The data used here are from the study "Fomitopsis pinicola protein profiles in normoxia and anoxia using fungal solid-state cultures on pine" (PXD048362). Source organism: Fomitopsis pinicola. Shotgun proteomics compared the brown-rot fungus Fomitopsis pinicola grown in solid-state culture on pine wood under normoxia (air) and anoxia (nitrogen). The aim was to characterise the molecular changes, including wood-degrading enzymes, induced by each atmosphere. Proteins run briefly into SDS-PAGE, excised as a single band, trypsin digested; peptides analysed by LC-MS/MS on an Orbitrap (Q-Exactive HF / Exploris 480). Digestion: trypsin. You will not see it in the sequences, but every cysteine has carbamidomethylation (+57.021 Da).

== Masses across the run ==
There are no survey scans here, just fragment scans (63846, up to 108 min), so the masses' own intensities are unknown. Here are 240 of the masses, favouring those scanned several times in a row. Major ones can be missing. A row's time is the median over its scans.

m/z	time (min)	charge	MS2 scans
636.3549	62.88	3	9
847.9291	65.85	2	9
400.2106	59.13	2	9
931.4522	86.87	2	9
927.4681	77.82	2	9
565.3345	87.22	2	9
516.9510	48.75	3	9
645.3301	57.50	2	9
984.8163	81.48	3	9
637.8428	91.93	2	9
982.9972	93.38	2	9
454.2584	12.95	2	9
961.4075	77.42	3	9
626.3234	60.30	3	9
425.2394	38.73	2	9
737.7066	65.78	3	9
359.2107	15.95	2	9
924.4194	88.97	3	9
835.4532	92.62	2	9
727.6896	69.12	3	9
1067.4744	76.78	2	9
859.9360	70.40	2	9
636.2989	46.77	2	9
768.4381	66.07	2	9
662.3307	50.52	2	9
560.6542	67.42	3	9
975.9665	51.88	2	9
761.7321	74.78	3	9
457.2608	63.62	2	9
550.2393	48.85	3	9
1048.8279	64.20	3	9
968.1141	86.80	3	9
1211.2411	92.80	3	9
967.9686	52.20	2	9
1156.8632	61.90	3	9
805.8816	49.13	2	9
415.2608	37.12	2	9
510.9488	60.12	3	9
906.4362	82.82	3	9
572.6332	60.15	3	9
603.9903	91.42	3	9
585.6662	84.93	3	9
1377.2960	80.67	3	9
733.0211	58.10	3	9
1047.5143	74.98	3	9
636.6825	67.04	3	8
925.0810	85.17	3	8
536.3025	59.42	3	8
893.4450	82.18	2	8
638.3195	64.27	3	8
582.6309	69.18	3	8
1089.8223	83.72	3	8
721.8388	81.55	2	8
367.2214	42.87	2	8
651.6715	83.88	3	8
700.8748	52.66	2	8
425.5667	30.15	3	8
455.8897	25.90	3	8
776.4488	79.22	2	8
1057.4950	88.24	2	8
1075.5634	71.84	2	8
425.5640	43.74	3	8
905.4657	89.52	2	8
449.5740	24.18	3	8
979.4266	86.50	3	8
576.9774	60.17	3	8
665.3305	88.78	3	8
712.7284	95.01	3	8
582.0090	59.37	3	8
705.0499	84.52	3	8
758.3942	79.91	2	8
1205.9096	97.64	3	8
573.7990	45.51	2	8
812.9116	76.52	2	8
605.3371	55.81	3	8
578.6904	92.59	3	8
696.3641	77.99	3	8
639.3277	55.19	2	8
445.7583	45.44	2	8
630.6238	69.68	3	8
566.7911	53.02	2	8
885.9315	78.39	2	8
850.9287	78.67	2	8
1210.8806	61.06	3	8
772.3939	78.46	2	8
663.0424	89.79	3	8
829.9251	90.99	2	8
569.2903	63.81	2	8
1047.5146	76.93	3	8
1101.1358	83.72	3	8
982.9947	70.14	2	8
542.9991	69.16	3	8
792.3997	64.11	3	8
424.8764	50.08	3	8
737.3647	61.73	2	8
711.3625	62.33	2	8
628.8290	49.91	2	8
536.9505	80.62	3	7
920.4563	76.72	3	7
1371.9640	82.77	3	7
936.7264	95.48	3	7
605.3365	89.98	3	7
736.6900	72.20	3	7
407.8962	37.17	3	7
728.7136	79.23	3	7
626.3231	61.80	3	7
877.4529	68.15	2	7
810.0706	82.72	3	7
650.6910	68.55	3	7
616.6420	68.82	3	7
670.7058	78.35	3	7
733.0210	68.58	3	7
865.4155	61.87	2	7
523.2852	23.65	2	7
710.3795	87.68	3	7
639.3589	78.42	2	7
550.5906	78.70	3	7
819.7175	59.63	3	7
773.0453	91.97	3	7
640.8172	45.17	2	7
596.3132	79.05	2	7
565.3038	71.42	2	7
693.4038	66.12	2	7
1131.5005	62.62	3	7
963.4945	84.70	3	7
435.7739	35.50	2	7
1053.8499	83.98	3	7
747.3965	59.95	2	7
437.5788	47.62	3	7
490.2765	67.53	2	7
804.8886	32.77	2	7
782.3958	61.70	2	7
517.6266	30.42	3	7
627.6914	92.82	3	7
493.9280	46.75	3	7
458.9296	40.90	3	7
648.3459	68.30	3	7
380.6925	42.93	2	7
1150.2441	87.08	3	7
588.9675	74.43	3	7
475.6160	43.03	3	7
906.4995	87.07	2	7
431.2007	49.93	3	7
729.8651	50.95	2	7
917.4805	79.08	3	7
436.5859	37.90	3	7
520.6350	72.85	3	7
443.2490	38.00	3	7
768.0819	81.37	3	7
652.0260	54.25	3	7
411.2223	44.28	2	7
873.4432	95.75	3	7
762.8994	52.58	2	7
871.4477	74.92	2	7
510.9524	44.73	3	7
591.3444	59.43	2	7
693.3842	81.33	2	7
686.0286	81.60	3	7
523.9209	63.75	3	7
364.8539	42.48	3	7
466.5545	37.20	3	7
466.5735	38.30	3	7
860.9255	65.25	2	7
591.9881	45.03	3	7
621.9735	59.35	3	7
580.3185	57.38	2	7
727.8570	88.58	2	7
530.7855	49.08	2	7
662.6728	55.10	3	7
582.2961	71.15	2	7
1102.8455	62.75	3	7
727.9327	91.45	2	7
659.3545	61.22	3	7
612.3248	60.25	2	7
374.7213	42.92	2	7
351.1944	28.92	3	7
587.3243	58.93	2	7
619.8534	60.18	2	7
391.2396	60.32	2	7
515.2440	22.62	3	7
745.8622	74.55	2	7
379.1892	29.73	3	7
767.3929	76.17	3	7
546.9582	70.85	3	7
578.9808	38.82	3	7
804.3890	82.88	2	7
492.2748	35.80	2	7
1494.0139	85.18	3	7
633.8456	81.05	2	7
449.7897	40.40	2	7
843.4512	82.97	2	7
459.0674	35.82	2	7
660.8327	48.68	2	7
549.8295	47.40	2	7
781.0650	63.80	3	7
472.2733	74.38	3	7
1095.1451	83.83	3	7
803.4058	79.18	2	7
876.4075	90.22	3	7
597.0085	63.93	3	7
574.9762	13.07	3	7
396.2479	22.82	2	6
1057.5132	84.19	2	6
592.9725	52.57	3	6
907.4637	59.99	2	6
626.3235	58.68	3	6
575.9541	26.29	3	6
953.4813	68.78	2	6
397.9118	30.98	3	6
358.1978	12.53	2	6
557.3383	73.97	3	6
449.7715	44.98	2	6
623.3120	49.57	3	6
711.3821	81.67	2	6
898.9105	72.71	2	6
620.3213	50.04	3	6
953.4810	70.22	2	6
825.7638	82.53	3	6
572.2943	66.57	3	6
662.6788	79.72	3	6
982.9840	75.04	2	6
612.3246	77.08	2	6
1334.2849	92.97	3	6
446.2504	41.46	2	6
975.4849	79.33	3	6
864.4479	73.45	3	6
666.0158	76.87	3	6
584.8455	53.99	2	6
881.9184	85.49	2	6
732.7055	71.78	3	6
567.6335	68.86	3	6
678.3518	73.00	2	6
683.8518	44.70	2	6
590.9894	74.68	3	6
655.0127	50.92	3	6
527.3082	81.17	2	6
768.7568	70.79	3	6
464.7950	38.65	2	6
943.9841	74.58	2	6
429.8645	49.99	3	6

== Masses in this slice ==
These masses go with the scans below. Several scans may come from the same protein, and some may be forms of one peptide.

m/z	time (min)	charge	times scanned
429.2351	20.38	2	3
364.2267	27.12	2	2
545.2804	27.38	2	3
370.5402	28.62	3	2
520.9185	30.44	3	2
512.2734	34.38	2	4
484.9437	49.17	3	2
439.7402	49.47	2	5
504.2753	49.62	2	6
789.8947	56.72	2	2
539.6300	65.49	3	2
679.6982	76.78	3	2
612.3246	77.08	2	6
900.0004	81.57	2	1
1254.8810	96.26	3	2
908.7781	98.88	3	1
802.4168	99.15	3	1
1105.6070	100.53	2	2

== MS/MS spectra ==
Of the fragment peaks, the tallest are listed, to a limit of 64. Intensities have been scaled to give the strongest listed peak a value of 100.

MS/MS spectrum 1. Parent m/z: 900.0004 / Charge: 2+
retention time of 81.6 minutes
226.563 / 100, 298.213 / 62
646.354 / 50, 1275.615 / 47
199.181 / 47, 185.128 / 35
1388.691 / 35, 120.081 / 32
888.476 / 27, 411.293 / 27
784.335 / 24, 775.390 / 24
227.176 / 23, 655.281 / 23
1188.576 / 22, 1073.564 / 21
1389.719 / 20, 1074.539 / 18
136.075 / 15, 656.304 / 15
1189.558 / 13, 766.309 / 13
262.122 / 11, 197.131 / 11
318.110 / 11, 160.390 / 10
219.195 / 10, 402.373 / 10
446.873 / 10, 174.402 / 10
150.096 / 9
Peptide call: unidentified

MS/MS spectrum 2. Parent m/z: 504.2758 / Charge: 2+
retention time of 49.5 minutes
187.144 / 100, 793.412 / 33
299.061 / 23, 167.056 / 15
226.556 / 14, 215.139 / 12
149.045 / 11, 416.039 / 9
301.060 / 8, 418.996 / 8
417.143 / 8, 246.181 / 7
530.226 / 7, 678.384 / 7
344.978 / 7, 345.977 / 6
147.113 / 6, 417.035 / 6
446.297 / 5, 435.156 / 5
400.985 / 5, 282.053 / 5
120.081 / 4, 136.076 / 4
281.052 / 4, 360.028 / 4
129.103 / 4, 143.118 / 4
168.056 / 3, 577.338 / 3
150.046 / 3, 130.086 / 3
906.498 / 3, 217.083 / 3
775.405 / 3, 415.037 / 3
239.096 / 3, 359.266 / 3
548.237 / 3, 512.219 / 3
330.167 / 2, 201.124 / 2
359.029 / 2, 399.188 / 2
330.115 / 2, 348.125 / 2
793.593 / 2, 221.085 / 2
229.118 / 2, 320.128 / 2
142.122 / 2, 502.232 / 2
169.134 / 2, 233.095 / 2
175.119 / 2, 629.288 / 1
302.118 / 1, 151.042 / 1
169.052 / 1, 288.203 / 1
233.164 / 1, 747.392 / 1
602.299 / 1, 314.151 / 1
Peptide call: TLDTMSLVK (99%)
Assigned peaks: 129.103: y1-H2O, 130.086: y1-NH3, 147.113: y1, 187.144: a2, 201.124: int SL, 215.139: b2, 217.083: int DT, 229.118: int LD, 233.095: int TM, 246.181: y2, 302.118: int TMS-H2O, 320.128: int TMS, 330.167: b3, 348.125: int DTM, 359.266: y3, 435.156: int DTMS, 446.297: y4, 577.338: y5, 678.384: y6, 775.405: y7-H2O, 793.412: y7, 906.498: y8

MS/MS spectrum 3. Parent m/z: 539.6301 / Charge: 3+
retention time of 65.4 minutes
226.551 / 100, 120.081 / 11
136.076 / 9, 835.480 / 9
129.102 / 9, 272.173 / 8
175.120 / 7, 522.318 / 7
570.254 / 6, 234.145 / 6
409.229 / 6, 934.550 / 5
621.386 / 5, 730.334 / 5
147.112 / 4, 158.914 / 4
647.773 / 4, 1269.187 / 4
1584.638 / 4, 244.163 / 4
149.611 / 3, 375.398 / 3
Peptide call: TPGADQIVDVVIHPR (99%)
Assigned peaks: 175.120: y1, 272.173: y2, 409.229: y3, 522.318: y4, 570.254: b6, 621.386: y5, 835.480: y7, 934.550: y8

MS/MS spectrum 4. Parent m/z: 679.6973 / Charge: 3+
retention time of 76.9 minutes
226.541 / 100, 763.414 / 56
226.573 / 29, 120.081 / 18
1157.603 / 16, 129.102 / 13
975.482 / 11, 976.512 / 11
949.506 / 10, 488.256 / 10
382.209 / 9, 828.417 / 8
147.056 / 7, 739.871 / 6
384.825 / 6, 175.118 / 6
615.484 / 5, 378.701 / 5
Peptide call: SDATRPVTFISVPSFVSAR (90%)
Assigned peaks: 120.081: imm. F, 175.118: y1, 382.209: y7^2+, 488.256: b9^2+, 763.414: y7, 828.417: b8, 949.506: y9, 975.482: b9, 1157.603: b11-H2O

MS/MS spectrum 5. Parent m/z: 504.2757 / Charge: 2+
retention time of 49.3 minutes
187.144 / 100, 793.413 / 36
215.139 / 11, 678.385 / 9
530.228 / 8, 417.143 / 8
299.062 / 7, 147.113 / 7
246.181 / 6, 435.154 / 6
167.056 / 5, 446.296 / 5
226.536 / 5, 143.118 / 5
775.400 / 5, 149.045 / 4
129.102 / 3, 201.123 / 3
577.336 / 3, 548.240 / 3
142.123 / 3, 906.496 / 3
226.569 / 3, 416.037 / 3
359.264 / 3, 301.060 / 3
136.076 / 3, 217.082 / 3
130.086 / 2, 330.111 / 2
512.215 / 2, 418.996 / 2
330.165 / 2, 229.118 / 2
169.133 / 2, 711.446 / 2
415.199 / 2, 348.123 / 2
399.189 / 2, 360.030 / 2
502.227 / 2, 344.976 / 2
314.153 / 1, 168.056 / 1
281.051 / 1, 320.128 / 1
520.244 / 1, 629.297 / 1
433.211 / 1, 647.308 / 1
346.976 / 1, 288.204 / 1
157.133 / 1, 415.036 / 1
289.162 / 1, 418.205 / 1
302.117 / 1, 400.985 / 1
Same precursor as scan 2 and at about the same time. The peaks in common include scan 2's y1, y2, y3, y4, y5, y6, y7 and y8.
Peptide call: TLDTMSLVK (99%)
Assigned peaks: 129.102: y1-H2O, 130.086: y1-NH3, 147.113: y1, 187.144: a2, 201.123: int SL, 215.139: b2, 217.082: int DT, 229.118: int LD, 246.181: y2, 302.117: int TMS-H2O, 320.128: int TMS, 330.111: int DTM-H2O, 330.165: b3, 348.123: int DTM, 359.264: y3, 433.211: int TMSL, 435.154: int DTMS, 446.296: y4, 577.336: y5, 678.385: y6, 775.400: y7-H2O, 793.413: y7, 906.496: y8

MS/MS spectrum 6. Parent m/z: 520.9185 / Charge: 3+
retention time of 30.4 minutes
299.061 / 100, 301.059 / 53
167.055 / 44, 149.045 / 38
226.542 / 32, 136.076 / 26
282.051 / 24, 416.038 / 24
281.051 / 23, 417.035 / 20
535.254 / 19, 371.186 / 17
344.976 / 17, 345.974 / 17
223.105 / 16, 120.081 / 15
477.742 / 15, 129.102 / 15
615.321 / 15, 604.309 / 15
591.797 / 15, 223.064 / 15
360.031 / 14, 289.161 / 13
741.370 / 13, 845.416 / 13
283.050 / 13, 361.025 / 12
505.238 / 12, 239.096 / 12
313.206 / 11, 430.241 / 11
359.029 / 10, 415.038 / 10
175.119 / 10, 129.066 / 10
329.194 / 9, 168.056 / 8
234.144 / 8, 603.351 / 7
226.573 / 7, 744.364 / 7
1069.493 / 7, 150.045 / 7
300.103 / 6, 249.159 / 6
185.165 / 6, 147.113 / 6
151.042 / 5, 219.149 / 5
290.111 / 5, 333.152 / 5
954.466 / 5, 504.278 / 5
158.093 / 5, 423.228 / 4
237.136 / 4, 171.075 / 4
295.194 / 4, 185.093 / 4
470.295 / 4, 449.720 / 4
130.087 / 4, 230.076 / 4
Peptide call: AGSYIDGGVHVTDGGR (99%)
Assigned peaks: 129.066: b2, 136.076: imm. Y, 158.093: y1-NH3, 175.119: y1, 230.076: int DGG, 289.161: y3, 371.186: y7^2+, 477.742: y10^2+, 505.238: y5, 535.254: y11^2+, 591.797: y12^2+, 604.309: y6, 741.370: y7, 954.466: y10, 1069.493: y11
Likely co-fragmented peptide: FVKEVITEGQTGPR (3+, m/z 520.95): 329.194: y3, 430.241: y4, 504.278: b4, 603.351: b5, 615.321: y6, 744.364: y7, 845.416: y8

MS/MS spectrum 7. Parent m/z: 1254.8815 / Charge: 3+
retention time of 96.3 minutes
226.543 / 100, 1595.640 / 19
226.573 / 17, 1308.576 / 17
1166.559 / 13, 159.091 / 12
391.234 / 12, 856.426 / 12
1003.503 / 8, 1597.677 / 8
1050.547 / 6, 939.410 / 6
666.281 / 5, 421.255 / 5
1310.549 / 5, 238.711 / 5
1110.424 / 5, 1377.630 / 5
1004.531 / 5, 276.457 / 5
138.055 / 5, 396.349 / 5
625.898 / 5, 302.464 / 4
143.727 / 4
Peptide call: VIHAASNYFYLDCGAGEWIGDDPTGNSWCDPFK (90%)
Assigned peaks: 159.091: imm. W, 391.234: y3, 421.255: b4, 666.281: y5, 856.426: b8, 939.410: y7, 1003.503: b9, 1166.559: b10, 1308.576: y11, 1377.630: b12-NH3, 1595.640: y14

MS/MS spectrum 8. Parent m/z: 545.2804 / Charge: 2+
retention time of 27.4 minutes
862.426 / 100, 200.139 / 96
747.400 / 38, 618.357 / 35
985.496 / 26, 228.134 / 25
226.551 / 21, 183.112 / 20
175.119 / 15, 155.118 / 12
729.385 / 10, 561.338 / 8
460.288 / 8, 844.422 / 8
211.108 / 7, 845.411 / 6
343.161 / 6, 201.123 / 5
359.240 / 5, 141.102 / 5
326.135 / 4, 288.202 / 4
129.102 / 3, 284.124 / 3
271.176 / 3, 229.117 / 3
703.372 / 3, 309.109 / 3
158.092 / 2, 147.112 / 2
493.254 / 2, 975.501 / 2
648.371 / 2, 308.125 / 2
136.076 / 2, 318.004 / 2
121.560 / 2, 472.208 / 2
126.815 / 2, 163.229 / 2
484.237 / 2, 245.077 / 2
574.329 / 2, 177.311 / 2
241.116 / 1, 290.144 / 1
Peptide call: NLDEGTTALR (99%)
Assigned peaks: 158.092: y1-NH3, 175.119: y1, 200.139: a2, 201.123: int LD-CO, 211.108: b2-NH3, 228.134: b2, 229.117: int LD, 245.077: int DE, 271.176: y2-NH3, 288.202: y2, 326.135: b3-NH3, 343.161: b3, 359.240: y3, 460.288: y4, 472.208: b4, 561.338: y5, 618.357: y6, 729.385: y7-H2O, 747.400: y7, 844.422: y8-H2O, 862.426: y8

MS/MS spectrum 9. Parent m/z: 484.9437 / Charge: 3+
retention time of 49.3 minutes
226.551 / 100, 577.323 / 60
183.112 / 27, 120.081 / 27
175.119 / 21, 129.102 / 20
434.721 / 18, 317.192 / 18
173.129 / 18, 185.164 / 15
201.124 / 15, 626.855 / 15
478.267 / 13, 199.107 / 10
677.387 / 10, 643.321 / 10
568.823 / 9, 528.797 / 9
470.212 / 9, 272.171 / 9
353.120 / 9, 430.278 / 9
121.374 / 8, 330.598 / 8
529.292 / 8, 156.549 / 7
Peptide call: VTVPTILEGDRPR (99%)
Assigned peaks: 173.129: a2, 175.119: y1, 183.112: b2-H2O, 199.107: int PT, 201.124: b2, 272.171: y2, 478.267: y8^2+, 528.797: y9^2+, 577.323: y10^2+, 626.855: y11^2+, 677.387: y12^2+

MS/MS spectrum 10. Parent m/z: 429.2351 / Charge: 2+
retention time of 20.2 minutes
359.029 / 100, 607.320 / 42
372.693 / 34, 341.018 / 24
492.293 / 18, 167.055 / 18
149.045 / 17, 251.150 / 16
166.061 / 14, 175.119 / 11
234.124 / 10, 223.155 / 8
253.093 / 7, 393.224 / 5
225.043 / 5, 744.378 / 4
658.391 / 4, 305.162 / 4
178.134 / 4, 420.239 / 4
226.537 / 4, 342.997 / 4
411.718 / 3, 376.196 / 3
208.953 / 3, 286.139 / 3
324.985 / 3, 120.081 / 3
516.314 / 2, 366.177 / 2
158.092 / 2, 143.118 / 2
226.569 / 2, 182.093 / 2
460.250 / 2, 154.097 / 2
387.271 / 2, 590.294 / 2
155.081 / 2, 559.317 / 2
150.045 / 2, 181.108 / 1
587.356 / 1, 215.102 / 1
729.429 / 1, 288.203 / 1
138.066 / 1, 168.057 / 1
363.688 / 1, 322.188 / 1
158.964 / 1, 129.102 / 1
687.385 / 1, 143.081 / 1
Peptide call: LHDVAFR (99%)
Assigned peaks: 120.081: imm. F, 158.092: y1-NH3, 175.119: y1, 223.155: a2, 251.150: b2, 286.139: int DVA, 305.162: y2-NH3, 322.188: y2, 363.688: y6-H2O^2+, 366.177: b3, 372.693: y6^2+, 376.196: y3-NH3, 393.224: y3, 492.293: y4, 590.294: y5-NH3, 607.320: y5, 744.378: y6
Likely co-fragmented peptide: QAAAEVLR (2+, m/z 429.25): 288.203: y2, 387.271: y3, 516.314: y4, 658.391: y6, 729.429: y7

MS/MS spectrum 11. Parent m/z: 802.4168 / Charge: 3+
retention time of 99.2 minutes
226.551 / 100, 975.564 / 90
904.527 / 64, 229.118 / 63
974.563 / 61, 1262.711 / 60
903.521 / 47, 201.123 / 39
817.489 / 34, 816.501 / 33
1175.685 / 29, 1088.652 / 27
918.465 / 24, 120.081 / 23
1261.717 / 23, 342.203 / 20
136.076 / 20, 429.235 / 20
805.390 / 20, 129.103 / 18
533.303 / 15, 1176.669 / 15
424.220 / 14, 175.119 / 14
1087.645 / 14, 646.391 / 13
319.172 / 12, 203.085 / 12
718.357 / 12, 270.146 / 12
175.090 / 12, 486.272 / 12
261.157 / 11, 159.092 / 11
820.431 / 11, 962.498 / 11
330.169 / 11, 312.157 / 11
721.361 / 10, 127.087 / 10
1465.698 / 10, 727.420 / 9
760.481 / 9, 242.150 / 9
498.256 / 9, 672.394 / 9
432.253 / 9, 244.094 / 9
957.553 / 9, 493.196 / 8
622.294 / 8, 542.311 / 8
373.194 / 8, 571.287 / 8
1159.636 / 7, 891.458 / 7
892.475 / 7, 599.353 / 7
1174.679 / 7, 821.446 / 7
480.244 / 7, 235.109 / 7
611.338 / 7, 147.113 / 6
Peptide call: DTLVLVWISSDDVAAVVDQGFR (90%)
Assigned peaks: 120.081: imm. F, 159.092: imm. W, 175.119: y1, 312.157: b3-H2O, 330.169: b3, 429.235: b4, 542.311: b5, 622.294: y5, 721.361: y6, 820.431: y7, 891.458: y8, 962.498: y9, 1465.698: y14

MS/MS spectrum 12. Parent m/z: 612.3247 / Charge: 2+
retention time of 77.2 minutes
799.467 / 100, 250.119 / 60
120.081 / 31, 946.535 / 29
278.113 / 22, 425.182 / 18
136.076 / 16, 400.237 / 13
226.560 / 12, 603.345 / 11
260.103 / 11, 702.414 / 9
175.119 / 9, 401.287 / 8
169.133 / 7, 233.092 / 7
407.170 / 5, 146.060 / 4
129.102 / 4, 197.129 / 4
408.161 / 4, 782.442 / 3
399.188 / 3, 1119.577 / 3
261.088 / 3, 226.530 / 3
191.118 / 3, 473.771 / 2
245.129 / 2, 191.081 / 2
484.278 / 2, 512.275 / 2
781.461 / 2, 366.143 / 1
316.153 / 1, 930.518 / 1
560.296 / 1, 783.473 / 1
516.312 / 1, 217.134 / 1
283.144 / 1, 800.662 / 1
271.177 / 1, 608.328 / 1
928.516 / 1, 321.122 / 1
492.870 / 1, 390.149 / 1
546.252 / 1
Peptide call: NYFPVSDILR (99%)
Assigned peaks: 120.081: imm. F, 136.076: imm. Y, 169.133: int PV-CO, 175.119: y1, 197.129: int PV, 217.134: int FP-CO, 245.129: int FP, 250.119: a2, 260.103: b2-H2O, 261.088: b2-NH3, 271.177: y2-NH3, 278.113: b2, 399.188: int PVSD, 400.237: y7^2+, 401.287: y3, 407.170: b3-H2O, 425.182: b3, 473.771: y8^2+, 512.275: int PVSDI, 516.312: y4, 603.345: y5, 702.414: y6, 781.461: y7-H2O, 782.442: y7-NH3, 799.467: y7, 928.516: y8-H2O, 946.535: y8

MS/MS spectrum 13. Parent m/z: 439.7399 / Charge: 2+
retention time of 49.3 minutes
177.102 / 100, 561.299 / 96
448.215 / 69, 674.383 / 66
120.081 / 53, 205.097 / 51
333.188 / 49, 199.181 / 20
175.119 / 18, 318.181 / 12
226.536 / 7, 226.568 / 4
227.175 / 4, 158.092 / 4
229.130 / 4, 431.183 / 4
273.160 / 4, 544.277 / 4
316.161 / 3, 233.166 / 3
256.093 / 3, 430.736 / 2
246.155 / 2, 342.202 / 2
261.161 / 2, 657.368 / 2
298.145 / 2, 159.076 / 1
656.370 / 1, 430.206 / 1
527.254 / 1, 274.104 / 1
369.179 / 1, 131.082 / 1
Peptide call: GFLLDSAR (99%)
Assigned peaks: 120.081: imm. F, 131.082: int SA-CO, 158.092: y1-NH3, 159.076: int SA, 175.119: y1, 177.102: a2, 199.181: int LL-CO, 205.097: b2, 227.175: int LL, 229.130: y2-NH3, 233.166: int FL-CO, 246.155: y2, 256.093: int DSA-H2O, 261.161: int FL, 274.104: int DSA, 316.161: y3-NH3, 318.181: b3, 333.188: y3, 342.202: int LLD, 430.206: y4-H2O, 430.736: parent-H2O^2+, 448.215: y4, 544.277: y5-NH3, 561.299: y5, 656.370: y6-H2O, 674.383: y6

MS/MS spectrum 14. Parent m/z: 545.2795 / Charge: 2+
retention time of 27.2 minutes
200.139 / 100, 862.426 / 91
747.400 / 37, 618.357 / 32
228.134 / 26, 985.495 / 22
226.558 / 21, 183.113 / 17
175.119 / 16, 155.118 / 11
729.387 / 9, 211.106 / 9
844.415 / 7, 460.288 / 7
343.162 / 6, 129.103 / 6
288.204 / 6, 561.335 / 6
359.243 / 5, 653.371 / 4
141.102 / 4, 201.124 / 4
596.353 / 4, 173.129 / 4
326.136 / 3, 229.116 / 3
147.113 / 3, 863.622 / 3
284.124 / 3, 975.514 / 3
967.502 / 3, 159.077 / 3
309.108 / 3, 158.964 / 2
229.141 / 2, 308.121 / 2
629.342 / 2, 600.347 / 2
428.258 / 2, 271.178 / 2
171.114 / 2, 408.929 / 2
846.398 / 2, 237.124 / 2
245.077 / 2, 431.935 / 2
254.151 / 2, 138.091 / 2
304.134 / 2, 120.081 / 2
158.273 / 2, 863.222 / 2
Same precursor as scan 8 and at about the same time. Shared peaks include scan 8's y1, y2, y3, y4, y5, y6, y7 and y8.
Peptide call: NLDEGTTALR (99%)
Assigned peaks: 159.077: int GT, 175.119: y1, 200.139: a2, 201.124: int LD-CO, 211.106: b2-NH3, 228.134: b2, 229.116: int LD, 245.077: int DE, 271.178: y2-NH3, 288.204: y2, 326.136: b3-NH3, 343.162: b3, 359.243: y3, 460.288: y4, 561.335: y5, 600.347: y6-H2O, 618.357: y6, 729.387: y7-H2O, 747.400: y7, 844.415: y8-H2O, 862.426: y8, 975.514: y9

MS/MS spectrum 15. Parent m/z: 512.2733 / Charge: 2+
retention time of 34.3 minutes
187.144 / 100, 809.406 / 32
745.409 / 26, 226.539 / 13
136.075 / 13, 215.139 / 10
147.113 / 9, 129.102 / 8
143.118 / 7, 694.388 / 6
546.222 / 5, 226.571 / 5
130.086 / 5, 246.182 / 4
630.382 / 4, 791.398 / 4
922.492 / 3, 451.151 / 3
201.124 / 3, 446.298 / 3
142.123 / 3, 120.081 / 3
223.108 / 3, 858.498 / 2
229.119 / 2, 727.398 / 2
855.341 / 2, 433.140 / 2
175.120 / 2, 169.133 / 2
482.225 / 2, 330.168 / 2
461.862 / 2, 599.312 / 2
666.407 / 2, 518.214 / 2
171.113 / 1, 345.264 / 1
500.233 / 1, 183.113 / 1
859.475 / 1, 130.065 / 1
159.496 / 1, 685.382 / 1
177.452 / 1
Compared with scan 2, the neutral mass is about 15.99 Da heavier. Shared peaks include scan 2's b2, b3, y1, y2 and y4. Shifted by that mass: scan 2's y7 to 809.406, y8 to 922.492.
Peptide call: TLDTM[Oxidation]SLVK (99%)
Assigned peaks: 129.102: y1-H2O, 130.086: y1-NH3, 147.113: y1, 183.113: int SL-H2O, 187.144: a2, 201.124: int SL, 215.139: b2, 229.119: int LD, 246.182: y2, 330.168: b3, 446.298: y4, 451.151: int DTM[Oxidation]S, 630.382: y6-CH4SO, 745.409: y7-CH4SO, 791.398: y7-H2O, 809.406: y7, 858.498: y8-CH4SO, 922.492: y8

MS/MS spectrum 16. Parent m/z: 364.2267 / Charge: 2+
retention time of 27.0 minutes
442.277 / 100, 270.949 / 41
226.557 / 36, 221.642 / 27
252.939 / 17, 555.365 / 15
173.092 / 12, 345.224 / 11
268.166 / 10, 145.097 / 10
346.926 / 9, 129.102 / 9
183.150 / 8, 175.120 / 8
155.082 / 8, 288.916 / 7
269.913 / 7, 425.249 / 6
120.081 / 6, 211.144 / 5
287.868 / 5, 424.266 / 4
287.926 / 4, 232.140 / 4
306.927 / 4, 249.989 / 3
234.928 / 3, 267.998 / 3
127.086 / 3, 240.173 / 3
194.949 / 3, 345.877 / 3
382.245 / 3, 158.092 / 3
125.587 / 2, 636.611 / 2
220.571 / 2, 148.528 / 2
Peptide call: ATIPLGR (99%)
Assigned peaks: 145.097: a2, 155.082: b2-H2O, 158.092: y1-NH3, 173.092: b2, 175.120: y1, 183.150: int IP-CO, 211.144: int IP, 221.642: y4^2+, 232.140: y2, 268.166: b3-H2O, 345.224: y3, 424.266: y4-H2O, 425.249: y4-NH3, 442.277: y4, 555.365: y5

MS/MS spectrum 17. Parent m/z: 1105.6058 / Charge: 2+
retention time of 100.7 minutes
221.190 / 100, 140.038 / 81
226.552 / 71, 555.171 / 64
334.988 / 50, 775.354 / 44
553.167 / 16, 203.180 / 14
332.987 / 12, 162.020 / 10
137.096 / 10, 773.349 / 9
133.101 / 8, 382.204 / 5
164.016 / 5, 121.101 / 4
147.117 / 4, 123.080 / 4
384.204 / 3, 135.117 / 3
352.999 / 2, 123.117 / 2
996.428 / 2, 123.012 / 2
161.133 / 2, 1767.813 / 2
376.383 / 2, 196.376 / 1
Peptide call: unknown

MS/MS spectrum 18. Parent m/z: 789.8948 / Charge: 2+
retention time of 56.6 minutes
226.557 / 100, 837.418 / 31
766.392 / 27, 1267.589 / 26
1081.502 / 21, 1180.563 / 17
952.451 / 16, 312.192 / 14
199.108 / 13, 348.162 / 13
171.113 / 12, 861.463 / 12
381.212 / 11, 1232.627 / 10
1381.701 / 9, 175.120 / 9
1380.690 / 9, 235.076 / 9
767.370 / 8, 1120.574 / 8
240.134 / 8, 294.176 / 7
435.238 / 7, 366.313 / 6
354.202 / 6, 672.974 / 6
Peptide call: TPLSVEDAPAYPYR (99%)
Assigned peaks: 171.113: a2, 175.120: y1, 199.108: b2, 240.134: int APA, 294.176: b3-H2O, 312.192: b3, 381.212: b4-H2O, 435.238: y3, 766.392: y6, 837.418: y7, 952.451: y8, 1081.502: y9, 1180.563: y10, 1267.589: y11, 1380.690: y12, 1381.701: y12 isotope

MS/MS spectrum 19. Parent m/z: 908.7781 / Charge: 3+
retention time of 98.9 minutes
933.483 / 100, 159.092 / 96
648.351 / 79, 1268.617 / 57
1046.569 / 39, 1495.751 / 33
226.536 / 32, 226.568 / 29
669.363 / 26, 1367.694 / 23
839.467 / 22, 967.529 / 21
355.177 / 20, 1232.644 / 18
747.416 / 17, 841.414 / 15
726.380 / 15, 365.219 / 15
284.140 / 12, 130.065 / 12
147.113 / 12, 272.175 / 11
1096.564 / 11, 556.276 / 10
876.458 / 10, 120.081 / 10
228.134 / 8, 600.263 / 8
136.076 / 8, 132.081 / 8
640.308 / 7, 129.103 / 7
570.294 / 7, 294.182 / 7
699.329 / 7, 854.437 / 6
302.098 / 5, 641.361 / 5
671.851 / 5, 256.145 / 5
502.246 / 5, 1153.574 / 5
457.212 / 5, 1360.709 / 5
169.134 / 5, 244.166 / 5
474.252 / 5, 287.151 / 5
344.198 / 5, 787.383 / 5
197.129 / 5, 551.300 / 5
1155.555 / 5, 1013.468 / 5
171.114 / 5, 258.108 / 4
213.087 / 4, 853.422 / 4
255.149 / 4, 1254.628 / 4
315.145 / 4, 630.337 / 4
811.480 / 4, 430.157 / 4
Peptide call: no reliable match

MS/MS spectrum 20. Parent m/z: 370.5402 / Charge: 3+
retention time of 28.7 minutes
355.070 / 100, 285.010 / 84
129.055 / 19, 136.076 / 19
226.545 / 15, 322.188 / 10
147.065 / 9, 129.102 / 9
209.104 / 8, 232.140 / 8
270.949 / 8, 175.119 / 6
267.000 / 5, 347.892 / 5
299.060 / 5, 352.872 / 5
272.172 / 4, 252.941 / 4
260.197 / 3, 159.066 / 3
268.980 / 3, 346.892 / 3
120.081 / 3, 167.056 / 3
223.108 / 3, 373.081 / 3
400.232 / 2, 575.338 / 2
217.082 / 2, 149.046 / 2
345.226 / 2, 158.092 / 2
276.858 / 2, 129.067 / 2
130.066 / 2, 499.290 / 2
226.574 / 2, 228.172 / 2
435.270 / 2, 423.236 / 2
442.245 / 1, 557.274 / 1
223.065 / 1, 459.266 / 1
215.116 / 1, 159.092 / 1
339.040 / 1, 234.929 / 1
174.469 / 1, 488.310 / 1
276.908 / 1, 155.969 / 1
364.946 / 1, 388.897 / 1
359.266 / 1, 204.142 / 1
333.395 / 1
Peptide call: AHLLTDNLGR (90%)
Assigned peaks: 158.092: y1-NH3, 175.119: y1, 209.104: b2, 215.116: y2-NH3, 232.140: y2, 322.188: b3, 345.226: y3, 435.270: b4, 442.245: y4-NH3, 459.266: y4, 557.274: y5-NH3

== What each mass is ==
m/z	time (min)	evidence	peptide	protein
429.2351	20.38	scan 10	LHDVAFR	Beta-hexosaminidase (S8EE03)
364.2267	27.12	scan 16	ATIPLGR	NAD-binding protein (S8DQE6)
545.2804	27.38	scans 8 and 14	NLDEGTTALR	Beta-hexosaminidase (S8EE03)
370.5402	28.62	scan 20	AHLLTDNLGR	Beta-hexosaminidase (S8EE03)
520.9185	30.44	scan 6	AGSYIDGGVHVTDGGR	NAD-binding protein (S8DQE6)
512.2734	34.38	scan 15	TLDTM[Oxidation]SLVK	Beta-hexosaminidase (S8EE03)
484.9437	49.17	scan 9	VTVPTILEGDRPR	trans-L-3-hydroxyproline dehydratase (S8E3X0)
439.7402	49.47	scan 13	GFLLDSAR	Beta-hexosaminidase (S8EE03)
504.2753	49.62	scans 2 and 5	TLDTMSLVK	Beta-hexosaminidase (S8EE03)
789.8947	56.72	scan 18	TPLSVEDAPAYPYR	Beta-hexosaminidase (S8EE03)
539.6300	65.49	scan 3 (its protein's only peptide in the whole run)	TPGADQIVDVVIHPR	Lethal giant larvae (Lgl)-like C-terminal domain-containing protein (S8EFK2) (rests on one peptide)
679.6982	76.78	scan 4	SDATRPVTFISVPSFVSAR	trans-L-3-hydroxyproline dehydratase (S8E3X0)
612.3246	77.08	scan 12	NYFPVSDILR	Beta-hexosaminidase (S8EE03)
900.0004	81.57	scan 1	unknown	-
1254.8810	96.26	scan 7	VIHAASNYFYLDCGAGEWIGDDPTGNSWCDPFK	Beta-hexosaminidase (S8EE03)
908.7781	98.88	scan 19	unknown	-
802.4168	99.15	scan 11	DTLVLVWISSDDVAAVVDQGFR	Beta-hexosaminidase (S8EE03)
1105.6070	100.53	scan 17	unknown	-

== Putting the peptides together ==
- Scans 2, 5, 7, 8, 10, 11, 12, 13, 14, 15, 18 and 20: 9 peptides of Beta-hexosaminidase (FOMPIDRAFT_129075, S8EE03, Fomitopsis schrenkii). These scans cover residues 33-42, 70-79, 173-213, 404-458 and 527-533 of its 560 residues.
- Scans 4 and 9: 2 peptides of trans-L-3-hydroxyproline dehydratase (FOMPIDRAFT_1163564, S8E3X0, Fomitopsis schrenkii). These scans cover residues 156-187 of its 397 residues.
- Scans 6 and 16: 2 peptides of NAD-binding protein (FOMPIDRAFT_152453, S8DQE6, Fomitopsis schrenkii). These scans cover residues 245-251 and 269-284 of its 292 residues.